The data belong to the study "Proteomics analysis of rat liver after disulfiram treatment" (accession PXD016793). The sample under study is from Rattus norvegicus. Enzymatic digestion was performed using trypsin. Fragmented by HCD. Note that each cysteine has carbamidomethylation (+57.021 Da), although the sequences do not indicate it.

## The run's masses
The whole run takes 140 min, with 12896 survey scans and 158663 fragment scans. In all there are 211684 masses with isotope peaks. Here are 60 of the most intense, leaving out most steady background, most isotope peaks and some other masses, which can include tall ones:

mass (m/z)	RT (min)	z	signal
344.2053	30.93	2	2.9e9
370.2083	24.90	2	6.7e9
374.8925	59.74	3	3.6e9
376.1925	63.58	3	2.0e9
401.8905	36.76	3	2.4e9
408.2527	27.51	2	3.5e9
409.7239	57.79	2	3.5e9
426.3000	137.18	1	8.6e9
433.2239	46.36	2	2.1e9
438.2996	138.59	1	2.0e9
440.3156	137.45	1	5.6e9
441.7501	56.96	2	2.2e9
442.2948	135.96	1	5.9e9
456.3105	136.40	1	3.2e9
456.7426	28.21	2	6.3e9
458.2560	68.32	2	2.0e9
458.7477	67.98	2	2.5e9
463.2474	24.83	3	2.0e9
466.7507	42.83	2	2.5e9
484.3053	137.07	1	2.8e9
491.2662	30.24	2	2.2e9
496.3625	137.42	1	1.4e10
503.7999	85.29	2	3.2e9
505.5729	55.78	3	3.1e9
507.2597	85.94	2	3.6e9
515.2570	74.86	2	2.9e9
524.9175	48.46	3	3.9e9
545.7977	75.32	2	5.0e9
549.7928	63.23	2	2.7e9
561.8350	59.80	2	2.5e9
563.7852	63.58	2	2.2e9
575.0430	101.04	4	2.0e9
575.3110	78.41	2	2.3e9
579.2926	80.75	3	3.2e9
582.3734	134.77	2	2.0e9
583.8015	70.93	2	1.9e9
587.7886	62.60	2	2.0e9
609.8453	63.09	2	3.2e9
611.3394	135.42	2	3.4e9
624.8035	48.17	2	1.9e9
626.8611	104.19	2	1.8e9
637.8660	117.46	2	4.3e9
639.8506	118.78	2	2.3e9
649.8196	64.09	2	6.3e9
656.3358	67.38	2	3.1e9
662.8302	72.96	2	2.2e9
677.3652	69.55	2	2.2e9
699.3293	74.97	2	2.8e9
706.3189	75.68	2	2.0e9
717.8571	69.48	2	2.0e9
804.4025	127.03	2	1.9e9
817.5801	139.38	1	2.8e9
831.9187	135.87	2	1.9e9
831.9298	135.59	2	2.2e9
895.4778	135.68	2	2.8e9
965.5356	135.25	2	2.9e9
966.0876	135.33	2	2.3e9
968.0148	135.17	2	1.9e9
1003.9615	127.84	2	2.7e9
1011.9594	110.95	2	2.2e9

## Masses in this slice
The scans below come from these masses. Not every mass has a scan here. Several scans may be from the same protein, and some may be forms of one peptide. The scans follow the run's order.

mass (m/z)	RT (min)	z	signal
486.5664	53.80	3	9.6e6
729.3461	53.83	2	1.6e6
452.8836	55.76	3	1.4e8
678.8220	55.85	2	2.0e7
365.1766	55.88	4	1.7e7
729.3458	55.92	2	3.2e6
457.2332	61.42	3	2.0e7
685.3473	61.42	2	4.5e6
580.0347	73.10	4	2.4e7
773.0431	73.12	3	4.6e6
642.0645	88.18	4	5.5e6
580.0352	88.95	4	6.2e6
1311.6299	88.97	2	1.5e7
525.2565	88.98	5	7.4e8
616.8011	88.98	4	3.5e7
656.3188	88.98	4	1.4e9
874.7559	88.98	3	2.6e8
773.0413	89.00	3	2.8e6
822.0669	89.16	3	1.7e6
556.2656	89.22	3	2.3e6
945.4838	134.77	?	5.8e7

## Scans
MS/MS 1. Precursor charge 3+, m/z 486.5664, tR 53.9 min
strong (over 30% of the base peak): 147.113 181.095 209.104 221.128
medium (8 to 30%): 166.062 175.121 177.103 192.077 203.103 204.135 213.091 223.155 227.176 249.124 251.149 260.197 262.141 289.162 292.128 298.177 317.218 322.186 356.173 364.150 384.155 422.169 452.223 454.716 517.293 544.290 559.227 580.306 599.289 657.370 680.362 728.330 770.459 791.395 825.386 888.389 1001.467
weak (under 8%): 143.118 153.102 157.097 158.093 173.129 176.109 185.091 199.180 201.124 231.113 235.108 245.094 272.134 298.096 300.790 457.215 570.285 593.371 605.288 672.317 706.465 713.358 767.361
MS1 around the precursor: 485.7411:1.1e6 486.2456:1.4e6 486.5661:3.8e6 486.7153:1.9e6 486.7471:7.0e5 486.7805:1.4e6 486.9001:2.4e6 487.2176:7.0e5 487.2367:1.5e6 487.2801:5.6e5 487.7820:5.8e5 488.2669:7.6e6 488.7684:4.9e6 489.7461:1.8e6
Top candidate: TFAHLSELHCDK
Confidence: very high, 99%
From: Hemoglobin subunit beta-1 (Hbb, P02091) (or a close relative)
Ion assignments: a_2 (221.13); y_1 (147.11); y_7 (888.39); y_3 (422.17); y_8 (1001.47); b_2 (249.12); y_4 (559.23); internal AHL (322.19); internal FAH (356.17); y_2 (262.14); y_5 (672.32); b_2-H2O (231.11); y_10^2 (605.29); b_4 (457.22)

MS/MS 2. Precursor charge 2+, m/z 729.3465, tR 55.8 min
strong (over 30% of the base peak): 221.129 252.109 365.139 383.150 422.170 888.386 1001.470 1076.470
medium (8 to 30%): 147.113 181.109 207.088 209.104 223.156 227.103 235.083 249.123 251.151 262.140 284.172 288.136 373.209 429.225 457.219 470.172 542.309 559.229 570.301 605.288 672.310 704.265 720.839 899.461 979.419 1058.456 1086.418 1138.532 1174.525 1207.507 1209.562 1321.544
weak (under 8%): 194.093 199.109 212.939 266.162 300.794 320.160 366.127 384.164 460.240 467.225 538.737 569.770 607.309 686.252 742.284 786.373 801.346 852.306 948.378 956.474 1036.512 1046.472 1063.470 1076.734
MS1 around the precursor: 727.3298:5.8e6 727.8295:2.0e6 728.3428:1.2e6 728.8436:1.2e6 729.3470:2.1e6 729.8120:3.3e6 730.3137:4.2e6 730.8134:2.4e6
Same neutral mass as scan 1, at another charge, but 2 min later. The peaks in common include that scan's y_1, y_2, y_3, y_4, y_5, y_7, y_8 and y_10^2.
Top candidate: TFAHLSELHCDK
Confidence: very high, 99%
From: Hemoglobin subunit beta-1 (Hbb, P02091) (or a close relative)
Ion assignments: y_7 (888.39); y_8 (1001.47); a_2 (221.13); y_3 (422.17); b_4 (457.22); y_1 (147.11); y_4 (559.23); b_2 (249.12); a_4 (429.23); b_5 (570.30); y_9 (1138.53); y_10 (1209.56); y_2 (262.14); y_5 (672.31); b_8 (899.46); y_10^2 (605.29); a_5 (542.31); prec-NH3^2 (720.84); y_6 (801.35); y_9^2 (569.77); internal HLSE (467.23); b_9 (1036.51); b_7 (786.37); b_3 (320.16)

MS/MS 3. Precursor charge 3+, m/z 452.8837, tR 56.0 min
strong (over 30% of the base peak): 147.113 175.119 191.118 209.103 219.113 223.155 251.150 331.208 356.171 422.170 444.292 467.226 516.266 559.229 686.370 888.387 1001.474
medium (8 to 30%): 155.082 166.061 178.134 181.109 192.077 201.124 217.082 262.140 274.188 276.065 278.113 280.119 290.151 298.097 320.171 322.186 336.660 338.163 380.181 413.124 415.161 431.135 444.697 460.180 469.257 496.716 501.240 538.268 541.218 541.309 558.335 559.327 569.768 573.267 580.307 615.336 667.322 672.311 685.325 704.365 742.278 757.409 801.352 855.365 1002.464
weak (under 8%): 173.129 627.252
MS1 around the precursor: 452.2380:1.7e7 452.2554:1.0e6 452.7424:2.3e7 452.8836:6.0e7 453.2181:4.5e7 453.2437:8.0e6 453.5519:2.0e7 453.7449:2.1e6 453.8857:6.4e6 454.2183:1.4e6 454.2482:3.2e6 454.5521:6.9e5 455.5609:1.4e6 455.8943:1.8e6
Against scan 1, the neutral mass is about 101.05 Da lighter. Shared peaks include scan 1's y_1, y_2, y_3, y_4, y_5, y_7 and y_8. Shifted by that mass: scan 1's b_4 to 356.17 (b_3 here).
Top candidate: FAHLSELHCDK
Confidence: very high, 99%
From: Hemoglobin subunit beta-1 (Hbb, P02091) (or a close relative)
Ion assignments: a_2 (191.12); y_3 (422.17); internal AH (209.10); y_4 (559.23); internal HL (251.15); internal HL-CO (223.16); y_7 (888.39); b_3 (356.17); b_2 (219.11); y_1 (147.11); y_8 (1001.47); internal HLSE (467.23); internal HC (298.10); y_5 (672.31); y_2 (262.14); internal AH-CO (181.11); internal HCD (413.12); y_9^2 (569.77); y_9^3 (380.18); y_4^2 (280.12); internal AHL (322.19); internal SE (217.08); b_6 (685.33); y_5^2 (336.66); y_6 (801.35); b_4 (469.26); b_3-H2O (338.16); y_4-H2O (541.22); y_7^2 (444.70); internal CD (276.07); b_6-H2O (667.32); internal LS (201.12); y_8^2 (501.24); internal LS-CO (173.13)

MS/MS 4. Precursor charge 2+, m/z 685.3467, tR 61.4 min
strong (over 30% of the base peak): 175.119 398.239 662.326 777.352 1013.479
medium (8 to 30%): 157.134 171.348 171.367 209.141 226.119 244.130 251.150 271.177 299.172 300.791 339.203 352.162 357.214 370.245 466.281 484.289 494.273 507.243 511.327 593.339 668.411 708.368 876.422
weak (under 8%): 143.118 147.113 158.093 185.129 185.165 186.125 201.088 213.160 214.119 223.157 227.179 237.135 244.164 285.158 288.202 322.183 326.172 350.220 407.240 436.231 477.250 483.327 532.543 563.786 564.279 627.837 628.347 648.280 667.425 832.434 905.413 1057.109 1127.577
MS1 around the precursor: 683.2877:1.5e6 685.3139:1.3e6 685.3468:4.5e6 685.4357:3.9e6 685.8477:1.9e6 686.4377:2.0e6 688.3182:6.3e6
Top candidate: DKLHVDPENFR
Confidence: very high, 99%
From: Hemoglobin subunit beta-1 (Hbb, P02091) (or a close relative)
Ion assignments: y_5 (662.33); y_1 (175.12); y_6 (777.35); y_8 (1013.48); y_7 (876.42); b_4 (494.27); y_8^2 (507.24); b_6 (708.37); b_3-H2O (339.20); b_5 (593.34); internal LH (251.15); b_2-H2O (226.12); b_3 (357.21); internal HV-CO (209.14); b_2 (244.13); internal HVD (352.16); internal HV (237.14); internal LHV (350.22); y_1-NH3 (158.09); y_3 (436.23); y_2 (322.18); y_10^2 (627.84); y_9^2 (563.79); internal LH-CO (223.16); b_4-NH3 (477.25)

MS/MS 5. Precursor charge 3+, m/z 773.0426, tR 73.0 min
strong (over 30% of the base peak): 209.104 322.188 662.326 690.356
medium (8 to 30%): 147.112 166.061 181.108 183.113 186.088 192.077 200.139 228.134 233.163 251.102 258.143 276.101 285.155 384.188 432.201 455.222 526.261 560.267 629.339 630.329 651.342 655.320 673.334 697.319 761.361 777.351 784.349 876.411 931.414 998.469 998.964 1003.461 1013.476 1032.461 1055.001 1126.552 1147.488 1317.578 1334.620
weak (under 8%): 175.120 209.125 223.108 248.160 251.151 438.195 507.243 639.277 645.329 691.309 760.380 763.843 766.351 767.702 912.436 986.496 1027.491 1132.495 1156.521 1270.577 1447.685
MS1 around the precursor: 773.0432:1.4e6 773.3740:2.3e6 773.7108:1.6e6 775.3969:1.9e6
Against scan 4, this peptide measures about 947.43 Da heavier. Shared peaks include scan 4's y_1, y_5, y_6, y_7, y_8 and y_8^2.
Top candidate: AHLSELHCDKLHVDPENFR
Confidence: very high, 99%
From: Hemoglobin subunit beta-1 (Hbb, P02091) (or a close relative)
Ion assignments: b_2 (209.10); y_5 (662.33); b_3 (322.19); a_2 (181.11); y_6 (777.35); y_8 (1013.48); b_17^2 iso1 (998.96); y_7 (876.41); y_17^2 (1055.00); b_17^2 (998.47); b_6 (651.34); y_9 (1126.55); y_1 (175.12); y_8^2 (507.24)

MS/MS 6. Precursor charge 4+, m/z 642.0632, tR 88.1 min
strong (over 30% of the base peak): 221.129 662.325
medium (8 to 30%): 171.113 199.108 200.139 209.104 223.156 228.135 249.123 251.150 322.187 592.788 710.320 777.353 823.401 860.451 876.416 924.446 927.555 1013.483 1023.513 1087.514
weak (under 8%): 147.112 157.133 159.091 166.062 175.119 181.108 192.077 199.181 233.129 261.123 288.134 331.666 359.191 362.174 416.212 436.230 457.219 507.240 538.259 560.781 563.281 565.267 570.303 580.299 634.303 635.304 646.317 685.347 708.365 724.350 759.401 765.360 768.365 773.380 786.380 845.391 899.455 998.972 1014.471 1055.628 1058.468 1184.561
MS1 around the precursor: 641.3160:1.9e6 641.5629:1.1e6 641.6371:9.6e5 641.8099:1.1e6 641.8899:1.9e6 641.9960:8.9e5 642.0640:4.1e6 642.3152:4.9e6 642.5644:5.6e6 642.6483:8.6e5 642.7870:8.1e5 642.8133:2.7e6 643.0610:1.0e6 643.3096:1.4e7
Against scan 5, this peptide measures about 248.12 Da heavier. Recurring here: scan 5's y_1, y_5, y_6, y_7, y_8 and y_8^2. Moved by the same mass: that scan's b_2 to 457.22 (b_4 here), b_3 to 570.30 (b_5 here), b_6 to 899.46 (b_8 here).
Top candidate: TFAHLSELHCDKLHVDPENFR
Confidence: very high, 99%
From: Hemoglobin subunit beta-1 (Hbb, P02091) (or a close relative)
Ion assignments: y_5 (662.33); a_2 (221.13); y_6 (777.35); internal AH (209.10); b_2 (249.12); y_7 (876.42); internal HL (251.15); y_8 (1013.48); internal HL-CO (223.16); y_2 (322.19); y_1 (175.12); y_11^2 (685.35); y_8^2 (507.24); y_5^2 (331.67); b_7 (786.38); y_3 (436.23); y_12^2 (765.36); b_4 (457.22); b_8 (899.46); internal AH-CO (181.11); b_5 (570.30); b_16^3 (635.30); y_4 (565.27); b_7-H2O (768.37)

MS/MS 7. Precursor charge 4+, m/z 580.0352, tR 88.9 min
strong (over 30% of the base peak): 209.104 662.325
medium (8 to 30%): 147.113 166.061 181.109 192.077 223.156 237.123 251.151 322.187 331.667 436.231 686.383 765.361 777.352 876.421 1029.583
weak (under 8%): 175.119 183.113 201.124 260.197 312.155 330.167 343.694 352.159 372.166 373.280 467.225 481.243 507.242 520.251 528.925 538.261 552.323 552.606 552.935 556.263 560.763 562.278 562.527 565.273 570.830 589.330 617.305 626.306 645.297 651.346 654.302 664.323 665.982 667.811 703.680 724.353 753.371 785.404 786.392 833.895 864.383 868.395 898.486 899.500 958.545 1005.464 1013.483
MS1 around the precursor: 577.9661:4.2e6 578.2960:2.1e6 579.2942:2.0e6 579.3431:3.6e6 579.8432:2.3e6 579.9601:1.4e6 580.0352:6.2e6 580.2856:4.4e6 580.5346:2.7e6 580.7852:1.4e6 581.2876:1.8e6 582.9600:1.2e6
The same neutral mass as scan 5, in a different charge state, but 16 min later. Shared peaks include that scan's b_3, b_6, y_1, y_5, y_6, y_7, y_8 and y_8^2.
Top candidate: AHLSELHCDKLHVDPENFR
Confidence: very high, 99%
From: Hemoglobin subunit beta-1 (Hbb, P02091) (or a close relative)
Ion assignments: y_5 (662.33); b_2 (209.10); y_6 (777.35); a_2 (181.11); b_3 (322.19); internal HL (251.15); y_7 (876.42); y_12^2 (765.36); y_5^2 (331.67); y_3 (436.23); internal HL-CO (223.16); b_5 (538.26); y_8 (1013.48); y_17^3 (703.68); internal HLSE (467.23); y_1 (175.12); y_18^4 (562.28); b_6 (651.35); y_8^2 (507.24); y_5-NH3 (645.30); b_17^3 (665.98); y_13^2 (833.90); internal VDP (312.16); internal LSE (330.17); y_4 (565.27); y_18^4 iso1 (562.53); y_13^3 (556.26); b_14^3 iso1 (552.94); internal LS-H2O (183.11); b_14^3 (552.61); internal LS (201.12); b_12^3 (481.24); b_5-H2O (520.25); internal HVD (352.16)

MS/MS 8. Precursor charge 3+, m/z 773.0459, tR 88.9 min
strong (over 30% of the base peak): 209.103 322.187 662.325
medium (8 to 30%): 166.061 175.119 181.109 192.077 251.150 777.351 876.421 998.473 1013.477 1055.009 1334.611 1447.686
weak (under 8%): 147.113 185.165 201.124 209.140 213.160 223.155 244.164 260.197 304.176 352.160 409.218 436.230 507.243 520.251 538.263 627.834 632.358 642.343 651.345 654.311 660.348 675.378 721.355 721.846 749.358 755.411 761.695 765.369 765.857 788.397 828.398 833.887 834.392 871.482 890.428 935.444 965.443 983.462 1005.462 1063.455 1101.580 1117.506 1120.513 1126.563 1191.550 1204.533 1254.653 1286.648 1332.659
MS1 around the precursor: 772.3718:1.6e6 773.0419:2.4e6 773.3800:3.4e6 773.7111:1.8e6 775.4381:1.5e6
The same neutral mass as scan 7, in a different charge state and at about the same time. The peaks in common include that scan's y_3, y_5, y_6, y_7, y_8, y_8^2, y_12^2 and y_13^2.
Top candidate: AHLSELHCDKLHVDPENFR
Confidence: very high, 99%
From: Hemoglobin subunit beta-1 (Hbb, P02091) (or a close relative)
Ion assignments: y_5 (662.33); b_2 (209.10); b_3 (322.19); y_6 (777.35); y_8 (1013.48); y_17^2 (1055.01); y_7 (876.42); a_2 (181.11); b_17^2 (998.47); y_1 (175.12); internal HL (251.15); y_9 (1126.56); b_14^2 (828.40); b_5 (538.26); y_13^2 iso1 (834.39); y_18^3 (749.36); b_11-H2O (1286.65); b_6 (651.35); y_8^2 (507.24); b_12^2 (721.36); y_3 (436.23); y_13^2 (833.89); b_3-H2O (304.18); y_14^2 (890.43); y_12^2 (765.37); b_10 (1191.55); b_9 (1063.46); b_4 (409.22); b_5-H2O (520.25); internal HL-CO (223.16); b_7 (788.40); internal HVD (352.16); y_10 (1254.65); internal LS (201.12); y_10^2 (627.83)

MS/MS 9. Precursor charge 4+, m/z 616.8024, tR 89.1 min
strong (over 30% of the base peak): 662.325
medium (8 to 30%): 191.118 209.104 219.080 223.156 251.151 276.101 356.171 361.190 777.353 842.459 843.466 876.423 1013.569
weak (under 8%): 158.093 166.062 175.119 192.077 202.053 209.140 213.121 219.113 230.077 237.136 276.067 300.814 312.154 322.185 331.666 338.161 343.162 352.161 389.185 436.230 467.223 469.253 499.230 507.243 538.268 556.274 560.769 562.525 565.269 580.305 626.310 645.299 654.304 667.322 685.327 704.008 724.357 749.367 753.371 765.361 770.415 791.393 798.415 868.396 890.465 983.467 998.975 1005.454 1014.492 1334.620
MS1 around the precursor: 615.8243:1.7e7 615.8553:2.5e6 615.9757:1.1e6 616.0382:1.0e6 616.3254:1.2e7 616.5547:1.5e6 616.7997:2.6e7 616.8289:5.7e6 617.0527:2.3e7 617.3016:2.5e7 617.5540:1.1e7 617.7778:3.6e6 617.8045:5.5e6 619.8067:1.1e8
Relative to scan 6, the neutral mass is about 101.04 Da lighter. Shared peaks include that scan's y_3, y_4, y_5, y_5^2, y_6, y_7, y_8^2 and y_12^2. Moved by the same mass: that scan's b_4 to 356.17 (b_3 here), b_5 to 469.25 (b_4 here), b_7 to 685.33 (b_6 here), b_8 to 798.42 (b_7 here).
Top candidate: FAHLSELHCDKLHVDPENFR
Confidence: very high, 99%
From: Hemoglobin subunit beta-1 (Hbb, P02091) (or a close relative)
Ion assignments: y_5 (662.33); b_3 (356.17); y_6 (777.35); internal HL (251.15); a_2 (191.12); internal HL-CO (223.16); y_7 (876.42); internal AH (209.10); y_3 (436.23); b_6 (685.33); y_1 (175.12); y_5^2 (331.67); internal HLSE (467.22); b_7 (798.42); b_3-H2O (338.16); y_4 (565.27); y_18^3 (749.37); y_2 (322.19); b_2 (219.11); y_6^2 (389.19); y_12^2 (765.36); internal HVD (352.16); b_6-H2O (667.32); internal HV-CO (209.14); b_4 (469.25); y_8^2 (507.24); internal HV (237.14); internal VDP (312.15); a_7 (770.42); y_1-NH3 (158.09); y_5-NH3 (645.30)

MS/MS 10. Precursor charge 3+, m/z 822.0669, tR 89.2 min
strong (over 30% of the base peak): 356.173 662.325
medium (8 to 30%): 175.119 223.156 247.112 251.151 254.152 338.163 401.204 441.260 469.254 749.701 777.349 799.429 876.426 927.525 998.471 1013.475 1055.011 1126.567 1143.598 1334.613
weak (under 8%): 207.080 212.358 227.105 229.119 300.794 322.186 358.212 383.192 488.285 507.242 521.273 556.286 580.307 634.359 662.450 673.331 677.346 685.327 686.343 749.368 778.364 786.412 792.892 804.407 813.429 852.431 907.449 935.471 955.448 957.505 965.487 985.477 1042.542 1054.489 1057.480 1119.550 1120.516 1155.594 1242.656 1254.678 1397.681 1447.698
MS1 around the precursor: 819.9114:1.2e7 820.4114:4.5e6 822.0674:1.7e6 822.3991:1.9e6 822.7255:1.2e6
The same neutral mass as scan 9, at another charge and at about the same time. Recurring here: that scan's b_4, b_6, y_1, y_2, y_5, y_6, y_7 and y_8^2.
Top candidate: FAHLSELHCDKLHVDPENFR
Confidence: very high, 99%
From: Hemoglobin subunit beta-1 (Hbb, P02091) (or a close relative)
Ion assignments: y_5 (662.33); b_3 (356.17); y_7 (876.43); y_8 (1013.48); y_6 (777.35); internal HL (251.15); y_16^2 (998.47); y_1 (175.12); b_4 (469.25); y_17^2 (1055.01); internal HL-CO (223.16); y_9 (1126.57); a_4 (441.26); b_3-H2O (338.16); b_6 (685.33); y_8^2 (507.24); y_2 (322.19); b_5 (556.29); b_8 (935.47)

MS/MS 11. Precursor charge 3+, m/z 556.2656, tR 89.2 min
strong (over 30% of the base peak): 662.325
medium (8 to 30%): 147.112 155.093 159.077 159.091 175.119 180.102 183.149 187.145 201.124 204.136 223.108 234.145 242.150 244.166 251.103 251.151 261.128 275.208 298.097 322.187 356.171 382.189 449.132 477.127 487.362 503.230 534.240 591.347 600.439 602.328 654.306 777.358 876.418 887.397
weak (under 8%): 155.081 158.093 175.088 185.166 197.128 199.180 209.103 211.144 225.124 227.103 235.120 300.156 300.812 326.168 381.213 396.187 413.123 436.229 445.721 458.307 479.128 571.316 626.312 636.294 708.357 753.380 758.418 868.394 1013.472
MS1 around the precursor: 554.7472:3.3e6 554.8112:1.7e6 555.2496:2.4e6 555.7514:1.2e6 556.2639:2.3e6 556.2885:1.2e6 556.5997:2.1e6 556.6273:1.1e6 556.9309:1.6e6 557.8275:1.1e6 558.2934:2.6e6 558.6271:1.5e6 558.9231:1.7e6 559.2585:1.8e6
Relative to scan 4, the neutral mass is about 297.10 Da heavier. Shared peaks include scan 4's y_1, y_2, y_3, y_5, y_6, y_7 and y_8. Moved by the same mass: scan 4's b_3 to 654.31 (b_5 here).
Top candidate: HCDKLHVDPENFR
Confidence: very high, 99%
From: Hemoglobin subunit beta-1 (Hbb, P02091) (or a close relative)
Ion assignments: y_5 (662.33); y_1 (175.12); y_6 (777.36); y_7 (876.42); b_5 (654.31); b_8^2 (503.23); y_2 (322.19); b_2 (298.10); y_8 (1013.47); a_5 (626.31); b_3 (413.12); y_3 (436.23); y_1-NH3 (158.09); b_6^2 (396.19); b_7^2 (445.72); b_5-H2O (636.29)

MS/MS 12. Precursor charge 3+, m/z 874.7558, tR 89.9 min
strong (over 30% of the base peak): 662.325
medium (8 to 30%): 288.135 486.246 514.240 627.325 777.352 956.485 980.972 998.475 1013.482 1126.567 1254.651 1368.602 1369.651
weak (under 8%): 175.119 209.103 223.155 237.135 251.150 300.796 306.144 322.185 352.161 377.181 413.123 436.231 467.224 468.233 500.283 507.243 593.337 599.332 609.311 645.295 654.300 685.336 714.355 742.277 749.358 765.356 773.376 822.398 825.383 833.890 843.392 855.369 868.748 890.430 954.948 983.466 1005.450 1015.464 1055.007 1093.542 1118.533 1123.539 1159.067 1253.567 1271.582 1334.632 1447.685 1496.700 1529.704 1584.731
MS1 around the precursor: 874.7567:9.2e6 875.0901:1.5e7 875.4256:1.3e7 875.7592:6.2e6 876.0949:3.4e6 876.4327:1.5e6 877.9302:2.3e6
Against scan 6, this peptide measures about 57.02 Da heavier. The peaks in common include scan 6's y_2, y_3, y_5, y_6, y_8, y_8^2, y_11^2 and y_12^2. Shifted by that mass: scan 6's b_2 to 306.14 (b_3 here), b_4 to 514.24 (b_5 here), b_5 to 627.33 (b_6 here), b_7 to 843.39 (b_8 here), b_8 to 956.49 (b_9 here).
Top candidate: GTFAHLSELHCDKLHVDPENFR
Confidence: very high, 99%
From: Hemoglobin subunit beta-1 (Hbb, P02091) (or a close relative)
Ion assignments: y_5 (662.33); b_5 (514.24); y_8 (1013.48); b_6 (627.33); y_6 (777.35); b_3-H2O (288.14); a_5 (486.25); y_9 (1126.57); y_16^2 (998.48); b_17^2 (980.97); y_10 (1254.65); b_12 (1368.60); b_9 (956.49); y_18^2 (1123.54); b_3 (306.14); y_17^2 (1055.01); internal HL (251.15); y_1 (175.12); a_6 (599.33); b_8 (843.39); y_3 (436.23); b_10 (1093.54); prec-H2O^3 (868.75); y_8^2 (507.24); b_4 (377.18); b_6-H2O (609.31); b_7 (714.36); internal HL-CO (223.16); y_13^2 (833.89); y_14^2 (890.43); y_11^2 (685.34); y_2 (322.19); y_12^2 (765.36); b_8-H2O (825.38); internal AH (209.10); y_12 (1529.70); y_19^2 (1159.07); y_15^2 (954.95); b_11 (1253.57); internal HV (237.14); b_13 (1496.70); y_5-NH3 (645.30); internal HLSE (467.22); internal HCD (413.12); internal HVD (352.16)

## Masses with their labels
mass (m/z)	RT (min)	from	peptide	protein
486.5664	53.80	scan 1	TFAHLSELHCDK	Hbb (or a close relative)
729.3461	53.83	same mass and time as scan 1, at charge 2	TFAHLSELHCDK	Hbb (or a close relative)
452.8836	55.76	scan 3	FAHLSELHCDK	Hbb (or a close relative)
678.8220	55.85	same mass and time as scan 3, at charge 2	FAHLSELHCDK	Hbb (or a close relative)
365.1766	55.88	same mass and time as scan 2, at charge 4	TFAHLSELHCDK	Hbb (or a close relative)
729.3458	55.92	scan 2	TFAHLSELHCDK	Hbb (or a close relative)
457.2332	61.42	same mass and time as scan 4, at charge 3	DKLHVDPENFR	Hbb (or a close relative)
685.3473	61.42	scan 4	DKLHVDPENFR	Hbb (or a close relative)
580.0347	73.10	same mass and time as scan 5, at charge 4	AHLSELHCDKLHVDPENFR	Hbb (or a close relative)
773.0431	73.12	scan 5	AHLSELHCDKLHVDPENFR	Hbb (or a close relative)
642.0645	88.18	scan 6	TFAHLSELHCDKLHVDPENFR	Hbb (or a close relative)
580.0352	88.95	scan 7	AHLSELHCDKLHVDPENFR	Hbb (or a close relative)
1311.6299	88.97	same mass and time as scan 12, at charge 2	GTFAHLSELHCDKLHVDPENFR	Hbb (or a close relative)
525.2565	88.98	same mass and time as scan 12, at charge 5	GTFAHLSELHCDKLHVDPENFR	Hbb (or a close relative)
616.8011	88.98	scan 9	FAHLSELHCDKLHVDPENFR	Hbb (or a close relative)
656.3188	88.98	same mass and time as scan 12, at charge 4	GTFAHLSELHCDKLHVDPENFR	Hbb (or a close relative)
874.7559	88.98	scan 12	GTFAHLSELHCDKLHVDPENFR	Hbb (or a close relative)
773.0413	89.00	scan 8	AHLSELHCDKLHVDPENFR	Hbb (or a close relative)
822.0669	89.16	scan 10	FAHLSELHCDKLHVDPENFR	Hbb (or a close relative)
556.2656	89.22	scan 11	HCDKLHVDPENFR	Hbb (or a close relative)
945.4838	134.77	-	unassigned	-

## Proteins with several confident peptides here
- Scans 1, 2, 3, 4, 5, 6, 7, 8, 9, 10, 11 and 12: 8 peptides of Hemoglobin subunit beta-1 (Hbb, P02091). These scans cover residues 84-105 of its 147 residues. Each could also come from a close relative.